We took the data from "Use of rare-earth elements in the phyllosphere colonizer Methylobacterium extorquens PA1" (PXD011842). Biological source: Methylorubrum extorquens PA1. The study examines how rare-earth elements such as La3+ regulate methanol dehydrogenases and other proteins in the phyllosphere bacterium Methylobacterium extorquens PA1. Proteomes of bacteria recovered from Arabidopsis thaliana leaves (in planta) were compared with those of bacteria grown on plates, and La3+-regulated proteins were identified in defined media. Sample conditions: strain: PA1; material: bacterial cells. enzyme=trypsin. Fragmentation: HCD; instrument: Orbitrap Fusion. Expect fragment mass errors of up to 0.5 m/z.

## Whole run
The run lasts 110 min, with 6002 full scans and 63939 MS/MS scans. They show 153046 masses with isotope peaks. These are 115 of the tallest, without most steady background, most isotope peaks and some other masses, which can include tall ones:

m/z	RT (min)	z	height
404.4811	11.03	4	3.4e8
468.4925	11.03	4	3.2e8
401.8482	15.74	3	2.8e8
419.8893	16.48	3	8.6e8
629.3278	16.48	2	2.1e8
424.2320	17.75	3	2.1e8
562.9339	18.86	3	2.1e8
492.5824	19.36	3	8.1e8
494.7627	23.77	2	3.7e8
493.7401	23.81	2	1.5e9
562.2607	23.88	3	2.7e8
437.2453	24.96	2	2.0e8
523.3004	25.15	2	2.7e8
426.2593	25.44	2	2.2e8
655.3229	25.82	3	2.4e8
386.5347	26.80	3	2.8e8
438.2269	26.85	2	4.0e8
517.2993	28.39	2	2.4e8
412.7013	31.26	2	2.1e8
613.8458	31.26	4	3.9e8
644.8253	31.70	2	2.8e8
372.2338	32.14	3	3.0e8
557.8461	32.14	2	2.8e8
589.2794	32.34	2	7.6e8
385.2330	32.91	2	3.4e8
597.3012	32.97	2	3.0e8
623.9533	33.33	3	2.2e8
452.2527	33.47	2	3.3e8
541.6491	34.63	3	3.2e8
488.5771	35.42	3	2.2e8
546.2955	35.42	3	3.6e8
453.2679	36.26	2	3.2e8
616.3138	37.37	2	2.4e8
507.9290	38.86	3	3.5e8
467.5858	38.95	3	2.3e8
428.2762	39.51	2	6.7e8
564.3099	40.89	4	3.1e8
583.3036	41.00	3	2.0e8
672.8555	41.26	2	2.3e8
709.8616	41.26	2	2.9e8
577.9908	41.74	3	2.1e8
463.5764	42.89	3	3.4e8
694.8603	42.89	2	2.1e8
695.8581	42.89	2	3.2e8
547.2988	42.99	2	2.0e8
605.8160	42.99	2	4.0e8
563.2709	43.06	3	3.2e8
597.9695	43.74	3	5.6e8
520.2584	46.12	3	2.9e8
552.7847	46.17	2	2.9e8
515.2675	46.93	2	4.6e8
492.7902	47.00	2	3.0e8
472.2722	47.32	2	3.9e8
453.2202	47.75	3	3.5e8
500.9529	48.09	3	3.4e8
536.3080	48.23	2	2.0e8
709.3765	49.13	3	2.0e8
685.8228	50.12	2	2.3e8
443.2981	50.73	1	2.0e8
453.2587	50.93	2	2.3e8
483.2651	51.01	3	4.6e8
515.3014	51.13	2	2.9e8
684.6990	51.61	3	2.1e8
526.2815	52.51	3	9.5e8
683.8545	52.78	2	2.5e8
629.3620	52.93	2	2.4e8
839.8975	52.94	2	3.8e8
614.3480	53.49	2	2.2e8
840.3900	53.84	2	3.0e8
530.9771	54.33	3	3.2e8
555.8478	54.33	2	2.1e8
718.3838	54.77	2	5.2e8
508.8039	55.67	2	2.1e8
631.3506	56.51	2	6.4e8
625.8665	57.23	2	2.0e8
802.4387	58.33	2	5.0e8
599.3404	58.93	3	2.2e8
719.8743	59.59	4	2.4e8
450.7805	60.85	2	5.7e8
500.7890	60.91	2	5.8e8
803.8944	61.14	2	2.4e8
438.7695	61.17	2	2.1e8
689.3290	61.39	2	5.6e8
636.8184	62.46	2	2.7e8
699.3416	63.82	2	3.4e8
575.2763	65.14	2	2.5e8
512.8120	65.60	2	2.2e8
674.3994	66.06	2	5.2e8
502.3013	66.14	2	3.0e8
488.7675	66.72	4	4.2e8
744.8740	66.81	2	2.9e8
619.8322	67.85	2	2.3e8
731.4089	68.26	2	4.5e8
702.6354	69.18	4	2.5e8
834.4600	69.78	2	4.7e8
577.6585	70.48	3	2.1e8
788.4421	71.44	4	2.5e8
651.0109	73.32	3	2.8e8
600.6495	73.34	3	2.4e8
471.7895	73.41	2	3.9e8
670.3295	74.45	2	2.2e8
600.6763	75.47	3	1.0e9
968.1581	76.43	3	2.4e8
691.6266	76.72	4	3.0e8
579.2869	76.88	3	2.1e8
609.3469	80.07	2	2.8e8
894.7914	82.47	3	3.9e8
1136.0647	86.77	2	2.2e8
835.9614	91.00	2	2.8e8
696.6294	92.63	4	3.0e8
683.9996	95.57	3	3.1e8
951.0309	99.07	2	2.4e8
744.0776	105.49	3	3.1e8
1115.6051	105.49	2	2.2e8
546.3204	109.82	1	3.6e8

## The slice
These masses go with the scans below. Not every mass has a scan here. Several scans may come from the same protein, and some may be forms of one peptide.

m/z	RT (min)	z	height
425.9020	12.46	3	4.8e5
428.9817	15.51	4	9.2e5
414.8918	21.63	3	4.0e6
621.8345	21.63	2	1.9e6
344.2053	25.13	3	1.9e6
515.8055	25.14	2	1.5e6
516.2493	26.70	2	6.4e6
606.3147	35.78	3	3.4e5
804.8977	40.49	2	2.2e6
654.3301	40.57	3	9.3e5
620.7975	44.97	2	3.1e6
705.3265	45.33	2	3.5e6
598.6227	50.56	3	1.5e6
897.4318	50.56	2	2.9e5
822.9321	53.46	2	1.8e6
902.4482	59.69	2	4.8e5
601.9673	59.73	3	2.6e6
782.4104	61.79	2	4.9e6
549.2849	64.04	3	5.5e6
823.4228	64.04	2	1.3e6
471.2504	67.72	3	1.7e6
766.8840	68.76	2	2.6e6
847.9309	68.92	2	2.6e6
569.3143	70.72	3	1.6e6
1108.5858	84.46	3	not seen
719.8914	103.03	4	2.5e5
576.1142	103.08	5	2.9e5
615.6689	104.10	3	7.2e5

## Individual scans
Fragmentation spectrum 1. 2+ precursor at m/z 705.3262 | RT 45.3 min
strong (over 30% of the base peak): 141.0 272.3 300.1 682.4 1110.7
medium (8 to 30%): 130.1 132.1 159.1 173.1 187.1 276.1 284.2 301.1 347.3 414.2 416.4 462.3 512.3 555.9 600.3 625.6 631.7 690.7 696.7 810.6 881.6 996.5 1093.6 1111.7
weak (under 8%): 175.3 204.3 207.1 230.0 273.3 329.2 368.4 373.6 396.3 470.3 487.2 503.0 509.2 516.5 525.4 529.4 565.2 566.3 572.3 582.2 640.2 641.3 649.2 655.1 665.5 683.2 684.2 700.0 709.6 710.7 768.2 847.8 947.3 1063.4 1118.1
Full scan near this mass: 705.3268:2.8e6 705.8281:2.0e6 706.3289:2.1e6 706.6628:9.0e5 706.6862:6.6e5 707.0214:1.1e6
Suggested sequence: LWNDAQGYDATR - 99%
From: Oxidoreductase (BK022_00745, A0A1S1P982, Methylorubrum extorquens)
Peak identities: y_6 (682.4); a_2 (272.3); b_2 (300.1); y_10 (1110.7); y_7 (810.6); y_5 (625.6); y_9 (996.5); imm. W (159.1); y_8 (881.6); b_3 (414.2); y_4 (462.3); b_5 (600.3); y_3 (347.3); y_10+i (1111.7); b_4-NH3 (512.3); y_10-NH3 (1093.6); y_10^2 (555.9); precursor-H2O^2 (696.7); y_2 (276.1); b_4 (529.4); y_3-H2O (329.2); y_6+i (683.2); b_3-H2O (396.3); a_5 (572.3); b_9 (1063.4); y_6-NH3 (665.5); y_1 (175.3)

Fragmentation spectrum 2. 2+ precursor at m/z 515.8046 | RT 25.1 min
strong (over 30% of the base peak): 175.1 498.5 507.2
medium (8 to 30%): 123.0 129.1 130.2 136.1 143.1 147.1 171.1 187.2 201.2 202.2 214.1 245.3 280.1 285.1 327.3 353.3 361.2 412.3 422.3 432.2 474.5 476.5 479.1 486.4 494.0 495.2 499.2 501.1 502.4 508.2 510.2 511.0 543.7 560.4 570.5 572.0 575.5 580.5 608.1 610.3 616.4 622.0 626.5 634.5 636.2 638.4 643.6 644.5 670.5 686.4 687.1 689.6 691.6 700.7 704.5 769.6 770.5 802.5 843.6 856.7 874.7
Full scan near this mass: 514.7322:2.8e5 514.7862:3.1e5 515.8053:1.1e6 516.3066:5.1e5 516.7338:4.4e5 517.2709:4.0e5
Suggested sequence: GLRETIVSR - 99%
From: Oxidoreductase (BK022_00745, A0A1S1P982, Methylorubrum extorquens)
Peak identities: precursor-H2O^2 (507.2); y_1 (175.1); y_5 (575.5); b_6 (670.5); y_6 (704.5); y_7-NH3 (843.6); b_7 (769.6); y_4 (474.5); b_3 (327.3)

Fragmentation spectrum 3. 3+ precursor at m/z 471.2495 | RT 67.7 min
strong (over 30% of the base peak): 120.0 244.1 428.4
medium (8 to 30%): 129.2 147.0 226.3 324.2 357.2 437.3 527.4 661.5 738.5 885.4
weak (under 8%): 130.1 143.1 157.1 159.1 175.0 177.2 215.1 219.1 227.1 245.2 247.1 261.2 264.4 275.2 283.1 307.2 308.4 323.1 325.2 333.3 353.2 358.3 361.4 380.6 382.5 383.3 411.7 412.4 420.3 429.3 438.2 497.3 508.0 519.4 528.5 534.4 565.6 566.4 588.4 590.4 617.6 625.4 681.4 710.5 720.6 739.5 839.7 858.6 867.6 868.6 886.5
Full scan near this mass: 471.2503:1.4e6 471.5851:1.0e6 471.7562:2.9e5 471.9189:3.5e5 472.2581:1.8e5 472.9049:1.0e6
Suggested sequence: WHIEN[+0.9840]GFVAIPK - 98%
From: Oxidoreductase (BK022_00745, A0A1S1P982, Methylorubrum extorquens)
Peak identities: y_2 (244.1); imm. F (120.0); y_4 (428.4); b_2 (324.2); y_5 (527.4); b_6 (738.5); b_3 (437.3); y_2-H2O (226.3); y_3 (357.2); y_1-H2O (129.2); b_7 (885.4); y_1 (147.0); y_4+i (429.3); b_4 (566.4); b_7+i (886.5); y_3+i (358.3); b_6+i (739.5); b_3+i (438.2); b_5 (681.4)

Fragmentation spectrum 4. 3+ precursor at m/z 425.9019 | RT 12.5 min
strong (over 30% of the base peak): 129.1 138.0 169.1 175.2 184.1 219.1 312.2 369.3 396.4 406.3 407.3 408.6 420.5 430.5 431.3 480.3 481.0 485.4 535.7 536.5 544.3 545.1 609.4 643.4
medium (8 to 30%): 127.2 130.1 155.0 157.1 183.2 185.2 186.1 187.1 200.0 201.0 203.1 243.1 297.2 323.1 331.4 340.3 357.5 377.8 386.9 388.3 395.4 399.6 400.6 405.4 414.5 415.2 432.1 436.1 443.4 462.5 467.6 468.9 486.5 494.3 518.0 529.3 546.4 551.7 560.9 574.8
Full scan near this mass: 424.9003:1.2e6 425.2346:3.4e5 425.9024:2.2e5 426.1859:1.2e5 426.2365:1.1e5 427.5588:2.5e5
Suggested sequence: RSYRVEPVNR - 95%
From: Putative aliphatic sulfonates-binding protein (BK022_23375, A0A1S1NVV9, Methylorubrum extorquens)
Peak identities: a_1 (129.1); b_6^2 (396.4); y_4 (485.4); y_1 (175.2); y_4+i (486.5); y_6^2 (357.5); y_3 (388.3); b_8^2 (494.3)

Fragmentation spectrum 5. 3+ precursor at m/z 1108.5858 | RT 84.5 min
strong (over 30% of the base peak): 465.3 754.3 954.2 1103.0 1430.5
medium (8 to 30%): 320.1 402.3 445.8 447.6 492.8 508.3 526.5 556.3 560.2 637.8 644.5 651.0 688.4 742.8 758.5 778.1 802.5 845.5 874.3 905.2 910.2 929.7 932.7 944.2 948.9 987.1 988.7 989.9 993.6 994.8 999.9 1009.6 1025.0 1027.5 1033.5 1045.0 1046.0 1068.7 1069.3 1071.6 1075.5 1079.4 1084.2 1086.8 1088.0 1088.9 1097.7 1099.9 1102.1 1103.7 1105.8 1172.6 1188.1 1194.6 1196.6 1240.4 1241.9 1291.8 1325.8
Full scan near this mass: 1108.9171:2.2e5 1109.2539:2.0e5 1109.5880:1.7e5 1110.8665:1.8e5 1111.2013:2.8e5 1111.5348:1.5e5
Suggested sequence: no peptide assigned

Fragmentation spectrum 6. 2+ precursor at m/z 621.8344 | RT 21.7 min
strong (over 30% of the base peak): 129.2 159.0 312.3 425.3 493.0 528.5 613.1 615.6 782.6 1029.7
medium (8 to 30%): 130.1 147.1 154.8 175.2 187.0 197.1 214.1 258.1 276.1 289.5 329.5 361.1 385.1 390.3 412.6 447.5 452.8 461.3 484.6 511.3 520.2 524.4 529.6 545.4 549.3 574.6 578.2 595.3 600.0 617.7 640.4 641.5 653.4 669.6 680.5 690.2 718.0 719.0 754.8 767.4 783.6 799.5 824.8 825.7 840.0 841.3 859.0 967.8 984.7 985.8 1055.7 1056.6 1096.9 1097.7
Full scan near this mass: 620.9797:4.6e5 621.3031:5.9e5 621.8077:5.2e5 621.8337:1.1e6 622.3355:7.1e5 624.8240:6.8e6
Suggested sequence: GRPVC[+57.0215]VLGQEK - 99%
From: Acetyl-coenzyme A carboxylase carboxyl transferase subunit alpha (accA, A0A1S1P006, Methylorubrum extorquens)
Peak identities: b_7 (782.6); y_9 (1029.7); precursor-H2O^2 (613.1); y_1-H2O (129.2); y_4 (461.3); b_6 (669.6); b_2-NH3 (197.1); y_1 (147.1); y_5 (574.6); b_9 (967.8); y_2 (276.1); b_7+i (783.6)

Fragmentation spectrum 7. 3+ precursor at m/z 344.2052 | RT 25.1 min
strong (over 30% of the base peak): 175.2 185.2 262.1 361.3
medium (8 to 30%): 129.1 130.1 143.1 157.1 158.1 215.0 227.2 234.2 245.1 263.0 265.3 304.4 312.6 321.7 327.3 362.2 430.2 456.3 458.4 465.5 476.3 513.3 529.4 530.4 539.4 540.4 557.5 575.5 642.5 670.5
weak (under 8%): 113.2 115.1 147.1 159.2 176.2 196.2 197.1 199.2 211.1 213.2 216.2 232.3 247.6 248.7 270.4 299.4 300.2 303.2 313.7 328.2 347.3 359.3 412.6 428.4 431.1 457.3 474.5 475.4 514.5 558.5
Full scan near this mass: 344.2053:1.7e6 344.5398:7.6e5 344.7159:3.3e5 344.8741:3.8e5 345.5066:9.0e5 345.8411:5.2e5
Same neutral mass as scan 2, in a different charge state and at about the same time. Shared peaks include that scan's b_3, b_6, y_1 and y_5.
Suggested sequence: GLRETIVSR - 99%
From: Oxidoreductase (BK022_00745, A0A1S1P982, Methylorubrum extorquens)
Peak identities: y_3 (361.3); y_2 (262.1); y_1 (175.2); b_5 (557.5); y_3+i (362.2); y_1-NH3 (158.1); y_5 (575.5); y_1-H2O (157.1); b_3 (327.3); b_4 (456.3); b_6 (670.5); b_5+i (558.5)

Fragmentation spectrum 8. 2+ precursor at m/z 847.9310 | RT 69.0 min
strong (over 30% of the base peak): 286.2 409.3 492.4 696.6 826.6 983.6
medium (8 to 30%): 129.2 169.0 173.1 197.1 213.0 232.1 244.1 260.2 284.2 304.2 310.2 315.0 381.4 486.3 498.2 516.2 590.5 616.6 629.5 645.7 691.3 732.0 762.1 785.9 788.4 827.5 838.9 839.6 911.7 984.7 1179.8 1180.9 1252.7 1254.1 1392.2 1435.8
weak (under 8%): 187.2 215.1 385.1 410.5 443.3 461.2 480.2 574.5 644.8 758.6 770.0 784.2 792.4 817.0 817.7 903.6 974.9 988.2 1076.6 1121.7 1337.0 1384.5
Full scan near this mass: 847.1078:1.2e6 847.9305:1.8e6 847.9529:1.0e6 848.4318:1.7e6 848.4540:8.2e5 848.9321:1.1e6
Suggested sequence: MTAPDPVPQIALNDGR - 99%
From: Oxidoreductase (BK022_00745, A0A1S1P982, Methylorubrum extorquens)
Peak identities: y_9 (983.6); y_13^2 (696.6); b_3-H2O (286.2); y_9^2 (492.4); y_9+i (984.7); y_11 (1179.8); y_14^2 (732.0); y_11^2 (590.5); y_6 (645.7); b_5-H2O (498.2); y_2 (232.1); y_11+i (1180.9); precursor-H2O^2 (838.9); b_5 (516.2); b_3 (304.2); y_7 (758.6); y_4 (461.2); b_11 (1121.7); y_5 (574.5); y_4-H2O (443.3)

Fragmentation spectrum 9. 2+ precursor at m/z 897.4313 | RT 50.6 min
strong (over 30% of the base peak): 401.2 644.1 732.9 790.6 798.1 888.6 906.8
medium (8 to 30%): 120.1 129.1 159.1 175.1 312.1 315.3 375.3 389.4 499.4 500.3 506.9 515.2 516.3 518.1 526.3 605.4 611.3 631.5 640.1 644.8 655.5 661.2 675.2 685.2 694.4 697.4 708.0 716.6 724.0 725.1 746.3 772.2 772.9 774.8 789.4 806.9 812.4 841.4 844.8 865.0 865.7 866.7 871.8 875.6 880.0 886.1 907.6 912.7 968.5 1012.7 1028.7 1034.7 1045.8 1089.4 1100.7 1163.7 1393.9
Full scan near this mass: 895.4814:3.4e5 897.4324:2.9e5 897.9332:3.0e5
Suggested sequence: ITDADDEKPDATSFLR - 99%
From: Peptidase M48 Ste24p (Mchl_2290, B7KYC7, Methylorubrum extorquens)
Peak identities: y_8 (906.8); precursor-H2O^2 (888.6); y_14^2 (790.6); y_13^2 (732.9); b_4 (401.2); y_12^2 (697.4); y_9 (1034.7); y_6 (694.4); y_10 (1163.7); y_8+i (907.6); b_6 (631.5); b_10 (1100.7); y_9^2 (518.1); b_5 (516.3); y_11^2 (640.1); imm. F (120.1); b_9-NH3 (968.5); y_1 (175.1); y_12 (1393.9); y_5-H2O (605.4); b_3-H2O (312.1)

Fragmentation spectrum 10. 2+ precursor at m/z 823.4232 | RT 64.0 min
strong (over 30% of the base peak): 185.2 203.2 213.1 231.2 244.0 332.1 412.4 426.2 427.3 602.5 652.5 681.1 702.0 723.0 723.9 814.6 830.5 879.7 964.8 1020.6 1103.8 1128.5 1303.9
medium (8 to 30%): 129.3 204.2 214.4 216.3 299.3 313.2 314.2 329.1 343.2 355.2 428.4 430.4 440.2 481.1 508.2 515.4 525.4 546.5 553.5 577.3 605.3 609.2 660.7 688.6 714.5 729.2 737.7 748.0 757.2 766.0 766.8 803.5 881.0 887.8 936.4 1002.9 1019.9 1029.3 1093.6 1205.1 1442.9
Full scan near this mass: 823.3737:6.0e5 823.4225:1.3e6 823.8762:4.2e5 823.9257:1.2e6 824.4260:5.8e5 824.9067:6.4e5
Suggested sequence: DGAVSISEEVGRLEGK - 99%
From: Acetyl-coenzyme A carboxylase carboxyl transferase subunit alpha (accA, A0A1S1P006, Methylorubrum extorquens)
Peak identities: b_3 (244.0); y_13^2 (702.0); y_12^2 (652.5); y_12 (1303.9); y_10 (1103.8); precursor-H2O^2 (814.6); y_5 (602.5); b_5-H2O (412.4); b_14 (1442.9); a_6 (515.4); b_6-H2O (525.4); b_4 (343.2); y_14^2 (737.7); y_1-H2O (129.3); b_5 (430.4); y_15-H2O^2 (757.2); y_11^2 (609.2); a_3 (216.3); y_15^2 (766.0); y_8 (887.8)

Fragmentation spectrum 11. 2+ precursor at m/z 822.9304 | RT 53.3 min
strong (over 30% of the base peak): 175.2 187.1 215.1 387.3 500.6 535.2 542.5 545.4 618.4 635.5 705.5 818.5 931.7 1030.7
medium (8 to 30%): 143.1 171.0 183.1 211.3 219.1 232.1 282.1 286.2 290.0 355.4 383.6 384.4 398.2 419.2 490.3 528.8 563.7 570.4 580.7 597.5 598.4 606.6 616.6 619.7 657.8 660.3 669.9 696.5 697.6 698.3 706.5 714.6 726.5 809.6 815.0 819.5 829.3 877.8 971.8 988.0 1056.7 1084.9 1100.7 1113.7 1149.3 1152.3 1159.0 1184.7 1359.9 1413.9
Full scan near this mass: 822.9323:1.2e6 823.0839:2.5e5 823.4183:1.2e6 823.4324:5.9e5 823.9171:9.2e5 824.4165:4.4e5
Suggested sequence: TLASNQVLLSQAEDR - 99%
From: Uncharacterized protein (KEC54_03890, A0AAX3WIY2, Methylorubrum extorquens)
Peak identities: y_8 (931.7); y_6 (705.5); a_2 (187.1); y_7 (818.5); y_9 (1030.7); b_2 (215.1); y_1 (175.2); y_5 (618.4); y_6+i (706.5); y_3 (419.2); b_7-NH3 (697.6); b_6-NH3 (598.4); b_3 (286.2); b_7 (714.6); y_4 (490.3); y_7+i (819.5); b_7-H2O (696.5); y_2 (290.0); y_13-NH3 (1413.9); b_8-H2O (809.6); b_4-H2O (355.4); y_12 (1359.9); b_6-H2O (597.5)

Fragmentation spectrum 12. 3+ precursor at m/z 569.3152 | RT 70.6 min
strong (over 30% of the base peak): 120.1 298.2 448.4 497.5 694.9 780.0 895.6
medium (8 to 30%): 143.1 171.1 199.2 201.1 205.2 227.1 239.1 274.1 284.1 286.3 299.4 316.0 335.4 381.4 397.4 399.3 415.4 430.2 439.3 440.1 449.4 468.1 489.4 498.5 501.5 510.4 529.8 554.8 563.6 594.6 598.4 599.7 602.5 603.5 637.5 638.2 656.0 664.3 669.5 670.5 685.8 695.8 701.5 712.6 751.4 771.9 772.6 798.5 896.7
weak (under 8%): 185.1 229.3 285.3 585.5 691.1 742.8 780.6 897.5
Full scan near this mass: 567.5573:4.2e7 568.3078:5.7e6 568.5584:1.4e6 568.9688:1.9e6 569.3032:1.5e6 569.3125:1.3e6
Suggested sequence: LGIIDSIVPEATGGAHR - 99%
From: Acetyl-coenzyme A carboxylase carboxyl transferase subunit alpha (accA, A0A1S1P006, Methylorubrum extorquens)
Peak identities: y_9^2 (448.4); y_9 (895.6); y_5 (497.5); y_9+i (896.7); y_7 (669.5); y_6 (598.4); b_7 (712.6); y_8 (798.5); b_4 (397.4); b_10-H2O^2 (510.4); precursor-H2O^3 (563.6); y_7+i (670.5); y_7^2 (335.4); y_8-H2O (780.6)

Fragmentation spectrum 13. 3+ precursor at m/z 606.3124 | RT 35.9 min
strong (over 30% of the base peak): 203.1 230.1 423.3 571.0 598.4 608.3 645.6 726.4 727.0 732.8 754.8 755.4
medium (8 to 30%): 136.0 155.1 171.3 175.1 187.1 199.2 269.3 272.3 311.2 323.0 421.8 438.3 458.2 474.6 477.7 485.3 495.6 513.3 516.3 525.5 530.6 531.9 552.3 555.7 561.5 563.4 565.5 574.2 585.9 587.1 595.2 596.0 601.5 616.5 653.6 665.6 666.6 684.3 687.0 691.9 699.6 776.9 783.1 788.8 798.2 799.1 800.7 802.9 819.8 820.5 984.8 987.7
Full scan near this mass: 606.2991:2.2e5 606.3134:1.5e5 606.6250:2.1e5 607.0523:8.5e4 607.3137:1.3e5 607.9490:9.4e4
Suggested sequence: no confident match

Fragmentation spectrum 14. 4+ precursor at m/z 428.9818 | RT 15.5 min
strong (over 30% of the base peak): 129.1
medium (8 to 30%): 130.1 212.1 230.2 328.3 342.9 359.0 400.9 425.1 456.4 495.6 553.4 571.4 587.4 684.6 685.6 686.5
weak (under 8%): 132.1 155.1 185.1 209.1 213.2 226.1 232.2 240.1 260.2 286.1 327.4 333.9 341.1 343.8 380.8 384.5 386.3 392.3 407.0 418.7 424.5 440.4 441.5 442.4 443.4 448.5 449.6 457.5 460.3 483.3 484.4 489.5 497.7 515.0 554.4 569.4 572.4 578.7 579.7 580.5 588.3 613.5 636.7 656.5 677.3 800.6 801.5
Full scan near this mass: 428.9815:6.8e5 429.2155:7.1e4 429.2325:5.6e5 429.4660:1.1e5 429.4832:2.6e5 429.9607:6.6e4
Suggested sequence: TKPDDKDTKPPTEKL - 99%
From: Peptidase M48 Ste24p (Mchl_2290, B7KYC7, Methylorubrum extorquens)
Peak identities: y_6^2 (342.9); y_6 (684.6); y_13^3 (495.6); b_2 (230.2); y_5 (587.4); b_7^2 (400.9); b_7 (800.6); y_5+i (588.3); y_2 (260.2); b_7+i (801.5); y_7^2 (407.0); b_3 (327.4)

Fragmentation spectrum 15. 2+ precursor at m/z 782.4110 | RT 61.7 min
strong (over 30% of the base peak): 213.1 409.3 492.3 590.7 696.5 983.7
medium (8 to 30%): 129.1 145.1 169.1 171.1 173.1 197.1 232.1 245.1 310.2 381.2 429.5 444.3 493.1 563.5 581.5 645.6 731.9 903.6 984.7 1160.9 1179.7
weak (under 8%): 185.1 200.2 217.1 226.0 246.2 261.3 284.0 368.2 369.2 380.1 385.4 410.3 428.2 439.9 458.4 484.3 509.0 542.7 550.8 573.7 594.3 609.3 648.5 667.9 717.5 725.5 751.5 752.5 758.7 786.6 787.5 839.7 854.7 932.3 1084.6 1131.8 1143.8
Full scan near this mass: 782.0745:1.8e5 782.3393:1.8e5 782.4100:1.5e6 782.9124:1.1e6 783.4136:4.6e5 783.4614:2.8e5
Against scan 8, this peptide measures about 131.04 Da lighter. Shared peaks include scan 8's y_2, y_6, y_9, y_9^2, y_11, y_11^2, y_13^2 and y_14^2. Shifted by that mass: that scan's b_3 to 173.1 (b_2 here), b_5 to 385.4 (b_4 here).
Suggested sequence: TAPDPVPQIALNDGR - 99%
From: Oxidoreductase (BK022_00745, A0A1S1P982, Methylorubrum extorquens)
Peak identities: y_13^2 (696.5); y_9 (983.7); y_9^2 (492.3); y_11^2 (590.7); y_11 (1179.7); y_9+i (984.7); b_2 (173.1); b_6-H2O (563.5); y_2 (232.1); b_6 or y_11-H2O^2 (581.5); y_6 (645.6); a_2 (145.1); y_14^2 (731.9); b_4 (385.4)

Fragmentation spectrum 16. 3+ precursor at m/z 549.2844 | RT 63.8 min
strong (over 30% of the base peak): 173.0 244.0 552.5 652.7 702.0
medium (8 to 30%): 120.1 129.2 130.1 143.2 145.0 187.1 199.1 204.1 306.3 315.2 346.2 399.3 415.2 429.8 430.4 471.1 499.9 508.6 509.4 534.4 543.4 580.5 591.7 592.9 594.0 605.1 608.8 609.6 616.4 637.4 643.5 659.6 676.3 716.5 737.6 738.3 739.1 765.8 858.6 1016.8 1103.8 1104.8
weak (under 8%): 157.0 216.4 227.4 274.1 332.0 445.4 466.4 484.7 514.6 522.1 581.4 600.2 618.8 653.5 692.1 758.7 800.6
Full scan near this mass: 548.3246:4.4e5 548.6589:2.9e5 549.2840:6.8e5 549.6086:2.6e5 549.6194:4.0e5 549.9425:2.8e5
Same neutral mass as scan 10, at another charge and at about the same time. Shared peaks include that scan's b_3, b_5, y_10, y_11^2, y_12^2, y_13^2 and y_14^2.
Suggested sequence: DGAVSISEEVGRLEGK - 99%
From: Acetyl-coenzyme A carboxylase carboxyl transferase subunit alpha (accA, A0A1S1P006, Methylorubrum extorquens)
Peak identities: y_12^2 (652.7); b_3 (244.0); b_2 (173.0); y_13^2 (702.0); y_10^2 (552.5); y_11^2 (608.8); y_10 (1103.8); y_3-H2O or a_4 (315.2); y_14^2 (737.6); y_9 (1016.8); y_6 (659.6); a_2 (145.0); y_2 (204.1); y_1-NH3 (130.1); y_10+i (1104.8); b_5 (430.4); y_12-H2O^2 (643.5); y_1-H2O (129.2); y_7 (758.7)

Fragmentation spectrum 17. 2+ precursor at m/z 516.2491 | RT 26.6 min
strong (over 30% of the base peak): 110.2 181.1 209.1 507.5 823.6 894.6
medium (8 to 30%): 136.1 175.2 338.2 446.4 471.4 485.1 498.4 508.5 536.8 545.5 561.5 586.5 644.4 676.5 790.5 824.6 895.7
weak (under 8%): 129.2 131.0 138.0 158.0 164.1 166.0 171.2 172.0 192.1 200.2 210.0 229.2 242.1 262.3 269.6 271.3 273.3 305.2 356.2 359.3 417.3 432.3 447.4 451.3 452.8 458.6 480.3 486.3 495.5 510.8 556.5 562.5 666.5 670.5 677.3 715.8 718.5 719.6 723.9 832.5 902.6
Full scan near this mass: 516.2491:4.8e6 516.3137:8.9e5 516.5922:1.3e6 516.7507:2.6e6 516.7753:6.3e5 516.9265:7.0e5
Suggested sequence: HAFDDSLAR - 99%
From: Oxidoreductase (BK022_00745, A0A1S1P982, Methylorubrum extorquens)
Peak identities: y_7 (823.6); b_2 (209.1); y_8 (894.6); a_2 (181.1); precursor-H2O^2 (507.5); y_4 (446.4); y_6 (676.5); y_7+i (824.6); y_1 (175.2); y_5 (561.5); b_5 (586.5); b_3-H2O (338.2); y_8+i (895.7); b_4 (471.4); y_5+i (562.5); y_4+i (447.4); y_6+i (677.3); y_2-NH3 (229.2); y_3 (359.3)

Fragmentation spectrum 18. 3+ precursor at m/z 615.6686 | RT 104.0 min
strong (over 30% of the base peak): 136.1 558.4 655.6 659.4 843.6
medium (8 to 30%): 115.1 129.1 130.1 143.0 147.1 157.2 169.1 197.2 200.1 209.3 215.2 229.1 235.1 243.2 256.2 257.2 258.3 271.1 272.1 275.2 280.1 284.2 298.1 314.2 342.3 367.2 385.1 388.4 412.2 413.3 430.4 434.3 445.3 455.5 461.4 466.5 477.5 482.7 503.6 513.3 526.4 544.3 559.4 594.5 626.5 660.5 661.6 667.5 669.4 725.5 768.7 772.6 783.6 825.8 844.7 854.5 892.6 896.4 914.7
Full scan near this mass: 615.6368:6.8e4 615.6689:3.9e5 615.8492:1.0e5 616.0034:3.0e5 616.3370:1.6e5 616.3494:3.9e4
Suggested sequence: AAQALAEIYAALTPWQK - 99%
From: Acetyl-coenzyme A carboxylase carboxyl transferase subunit alpha (accA, A0A1S1P006, Methylorubrum extorquens)
Peak identities: imm. Y (136.1); y_4 (558.4); y_5 (659.4); y_7 (843.6); b_7 (655.6); b_2 (143.0); y_6 (772.6); b_3 (271.1); y_1 (147.1); b_4 (342.3); y_4+i (559.4); y_3 (461.4); b_8^2 (385.1); y_2 (275.2); b_9^2 (466.5); y_8 (914.7); y_7+i (844.7); b_6 (526.4); a_3 (243.2)

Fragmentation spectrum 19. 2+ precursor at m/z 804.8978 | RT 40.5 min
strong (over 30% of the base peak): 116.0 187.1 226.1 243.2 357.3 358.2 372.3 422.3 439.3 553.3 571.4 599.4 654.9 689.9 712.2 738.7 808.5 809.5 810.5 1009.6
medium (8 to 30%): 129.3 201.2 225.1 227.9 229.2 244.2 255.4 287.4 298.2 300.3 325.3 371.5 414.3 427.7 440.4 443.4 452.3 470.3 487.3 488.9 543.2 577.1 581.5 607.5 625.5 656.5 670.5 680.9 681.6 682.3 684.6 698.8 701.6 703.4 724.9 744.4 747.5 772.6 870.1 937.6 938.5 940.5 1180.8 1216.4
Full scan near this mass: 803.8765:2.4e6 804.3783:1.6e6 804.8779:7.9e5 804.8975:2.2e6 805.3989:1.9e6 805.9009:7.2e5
Suggested sequence: NKPVPAETGDIGQDAP - 99%
From: Uncharacterized protein (KEC54_03890, A0AAX3WIY2, Methylorubrum extorquens)
Peak identities: b_10 (1009.6); b_4 (439.3); b_4-NH3 (422.3); b_2-NH3 (226.1); y_1 (116.0); b_2 (243.2); y_2 (187.1); y_5-NH3 (470.3); b_4+i (440.4); y_8 (772.6); b_2-H2O (225.1); y_5 (487.3); b_6 (607.5)

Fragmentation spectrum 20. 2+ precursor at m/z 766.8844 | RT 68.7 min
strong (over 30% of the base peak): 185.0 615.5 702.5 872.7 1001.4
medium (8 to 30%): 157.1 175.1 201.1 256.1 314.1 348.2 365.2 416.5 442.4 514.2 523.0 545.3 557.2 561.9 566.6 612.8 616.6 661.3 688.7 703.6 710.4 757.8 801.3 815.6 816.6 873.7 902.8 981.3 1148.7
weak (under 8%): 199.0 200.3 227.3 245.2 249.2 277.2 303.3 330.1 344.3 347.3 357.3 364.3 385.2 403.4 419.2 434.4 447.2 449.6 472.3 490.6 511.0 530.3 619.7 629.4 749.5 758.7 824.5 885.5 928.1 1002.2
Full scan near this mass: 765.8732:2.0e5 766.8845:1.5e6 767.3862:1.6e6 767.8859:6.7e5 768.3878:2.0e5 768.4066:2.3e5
Suggested sequence: ALAEFEGLSPDEVR - 99%
From: Acetyl-coenzyme A carboxylase carboxyl transferase subunit alpha (accA, A0A1S1P006, Methylorubrum extorquens)
Peak identities: y_6 (702.5); y_8 (872.7); b_2 (185.0); y_9 (1001.4); y_5 (615.5); a_2 or y_1-H2O (157.1); b_3 (256.1); y_6+i (703.6); y_8+i (873.7); y_10 (1148.7); y_5+i (616.6); y_7 (815.6); precursor-H2O^2 (757.8); b_6 (661.3); b_5-H2O (514.2); y_1 (175.1); a_4 (357.3); y_3 (403.4)

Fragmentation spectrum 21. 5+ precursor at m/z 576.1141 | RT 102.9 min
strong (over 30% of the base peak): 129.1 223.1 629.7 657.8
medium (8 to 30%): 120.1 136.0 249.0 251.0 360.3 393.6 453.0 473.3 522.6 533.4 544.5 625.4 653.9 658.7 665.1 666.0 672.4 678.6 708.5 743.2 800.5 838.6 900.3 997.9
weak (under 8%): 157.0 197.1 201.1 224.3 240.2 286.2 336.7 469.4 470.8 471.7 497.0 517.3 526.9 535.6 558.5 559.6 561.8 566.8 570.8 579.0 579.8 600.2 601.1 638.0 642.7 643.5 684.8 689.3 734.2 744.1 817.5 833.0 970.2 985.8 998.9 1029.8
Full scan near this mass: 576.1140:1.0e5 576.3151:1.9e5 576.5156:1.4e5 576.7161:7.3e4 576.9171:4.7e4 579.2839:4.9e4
Suggested sequence: SYLDFEKPVAELEAKLEELKALGQR - 99%
From: Acetyl-coenzyme A carboxylase carboxyl transferase subunit alpha (accA, A0A1S1P006, Methylorubrum extorquens)
Peak identities: a_2 (223.1); y_14^3 (533.4); b_2 (251.0); y_5 (544.5); y_12^3 (453.0); y_18^2 (997.9); y_4 (473.3); y_21^3 (800.5); y_19^3 (708.5); y_13^2 (743.2); imm. Y (136.0); y_12^2 (678.6); imm. F (120.1); y_6 (672.4); y_3 (360.3); y_22^3 (838.6); y_9^2 (522.6); y_10^2 (579.0); y_2-NH3 (286.2)

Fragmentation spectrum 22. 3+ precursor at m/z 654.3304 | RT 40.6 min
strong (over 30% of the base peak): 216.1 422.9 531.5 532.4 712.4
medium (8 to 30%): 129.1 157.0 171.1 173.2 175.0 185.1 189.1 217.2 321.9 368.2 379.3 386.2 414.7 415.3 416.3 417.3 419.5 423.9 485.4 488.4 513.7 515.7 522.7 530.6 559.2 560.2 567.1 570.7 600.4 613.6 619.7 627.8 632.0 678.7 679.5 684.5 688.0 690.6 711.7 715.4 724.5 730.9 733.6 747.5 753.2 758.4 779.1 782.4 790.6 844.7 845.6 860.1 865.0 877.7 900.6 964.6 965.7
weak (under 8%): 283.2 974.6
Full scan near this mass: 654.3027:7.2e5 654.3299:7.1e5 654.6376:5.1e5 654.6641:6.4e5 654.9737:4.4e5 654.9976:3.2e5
Suggested sequence: SEQAVKDAAPSSGNSILMR - 99%
From: Uncharacterized protein (KEC54_03890, A0AAX3WIY2, Methylorubrum extorquens)
Peak identities: y_10^2 (531.5); b_9 (900.6); y_3 (419.5); y_7 (790.6); y_9 (964.6); b_4 (416.3); y_6 (733.6); y_8 (877.7); b_7 (758.4); y_9+i (965.7); y_11^2 (567.1)

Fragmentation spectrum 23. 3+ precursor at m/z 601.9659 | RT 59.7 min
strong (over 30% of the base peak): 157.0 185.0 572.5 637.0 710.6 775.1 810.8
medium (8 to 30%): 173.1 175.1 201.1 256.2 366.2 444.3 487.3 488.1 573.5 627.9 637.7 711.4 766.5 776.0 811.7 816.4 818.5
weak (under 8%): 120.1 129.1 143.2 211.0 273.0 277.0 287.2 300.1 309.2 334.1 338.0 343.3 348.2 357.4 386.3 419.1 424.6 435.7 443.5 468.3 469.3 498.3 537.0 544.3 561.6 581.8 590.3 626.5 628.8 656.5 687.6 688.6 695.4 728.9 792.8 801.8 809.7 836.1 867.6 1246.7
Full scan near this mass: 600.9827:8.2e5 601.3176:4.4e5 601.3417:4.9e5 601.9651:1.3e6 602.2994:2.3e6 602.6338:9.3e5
Compared with scan 20, this peptide measures about 271.12 Da heavier. Recurring here: scan 20's b_2, b_3 and y_1.
Suggested sequence: ALAEFEGLSPDEVRDR - 99%
From: Acetyl-coenzyme A carboxylase carboxyl transferase subunit alpha (accA, A0A1S1P006, Methylorubrum extorquens)
Peak identities: y_14^2 (810.8); y_12^2 (710.6); y_10^2 (572.5); a_2 or y_1-H2O (157.0); y_13^2 (775.1); y_11^2 (637.0); b_2 (185.0); y_11-H2O^2 (627.9); y_8^2 (487.3); y_1 (175.1); b_3 (256.2); imm. F (120.1)

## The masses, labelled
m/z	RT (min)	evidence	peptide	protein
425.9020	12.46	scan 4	RSYRVEPVNR	Putative aliphatic sulfonates-binding protein (A0A1S1NVV9)
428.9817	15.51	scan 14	TKPDDKDTKPPTEKL	Peptidase M48 Ste24p (B7KYC7)
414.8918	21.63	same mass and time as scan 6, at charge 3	GRPVC[+57.0215]VLGQEK	accA
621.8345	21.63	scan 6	GRPVC[+57.0215]VLGQEK	accA
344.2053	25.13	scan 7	GLRETIVSR	Oxidoreductase (A0A1S1P982)
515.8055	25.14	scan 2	GLRETIVSR	Oxidoreductase (A0A1S1P982)
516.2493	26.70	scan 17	HAFDDSLAR	Oxidoreductase (A0A1S1P982)
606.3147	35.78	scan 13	unknown	-
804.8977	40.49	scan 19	NKPVPAETGDIGQDAP	Uncharacterized protein (A0AAX3WIY2)
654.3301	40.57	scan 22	SEQAVKDAAPSSGNSILMR	Uncharacterized protein (A0AAX3WIY2)
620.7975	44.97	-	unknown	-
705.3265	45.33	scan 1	LWNDAQGYDATR	Oxidoreductase (A0A1S1P982)
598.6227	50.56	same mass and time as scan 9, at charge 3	ITDADDEKPDATSFLR	Peptidase M48 Ste24p (B7KYC7)
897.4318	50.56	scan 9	ITDADDEKPDATSFLR	Peptidase M48 Ste24p (B7KYC7)
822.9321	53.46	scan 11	TLASNQVLLSQAEDR	Uncharacterized protein (A0AAX3WIY2)
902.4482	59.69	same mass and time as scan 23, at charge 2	ALAEFEGLSPDEVRDR	accA
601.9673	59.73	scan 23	ALAEFEGLSPDEVRDR	accA
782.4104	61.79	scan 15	TAPDPVPQIALNDGR	Oxidoreductase (A0A1S1P982)
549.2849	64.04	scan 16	DGAVSISEEVGRLEGK	accA
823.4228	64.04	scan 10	DGAVSISEEVGRLEGK	accA
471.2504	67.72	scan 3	WHIEN[+0.9840]GFVAIPK	Oxidoreductase (A0A1S1P982)
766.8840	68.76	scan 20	ALAEFEGLSPDEVR	accA
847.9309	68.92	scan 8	MTAPDPVPQIALNDGR	Oxidoreductase (A0A1S1P982)
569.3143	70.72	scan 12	LGIIDSIVPEATGGAHR	accA
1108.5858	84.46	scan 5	unknown	-
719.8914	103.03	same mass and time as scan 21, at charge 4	SYLDFEKPVAELEAKLEELKALGQR	accA
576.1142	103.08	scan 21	SYLDFEKPVAELEAKLEELKALGQR	accA
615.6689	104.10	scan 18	AAQALAEIYAALTPWQK	accA

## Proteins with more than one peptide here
- Scans 1, 2, 3, 7, 8, 15 and 17: 6 peptides of Oxidoreductase (BK022_00745, A0A1S1P982, Methylorubrum extorquens). These scans cover residues 1-16, 63-71, 80-100 and 223-234 of its 278 residues.
- Scans 6, 10, 12, 16, 18, 20, 21 and 23: 7 peptides of Acetyl-coenzyme A carboxylase carboxyl transferase subunit alpha (accA, A0A1S1P006, Methylorubrum extorquens). These scans cover residues 6-63, 110-120, 261-277 and 293-308 of its 320 residues.
- Scans 9 and 14: 2 peptides of Peptidase M48 Ste24p (Mchl_2290, B7KYC7, Methylorubrum extorquens). These scans cover residues 302-317 and 364-378 of its 378 residues.
- Scans 11, 19 and 22: 3 peptides of Uncharacterized protein (KEC54_03890, A0AAX3WIY2, Methylorubrum extorquens). These scans cover residues 2-20, 104-118 and 148-163 of its 163 residues.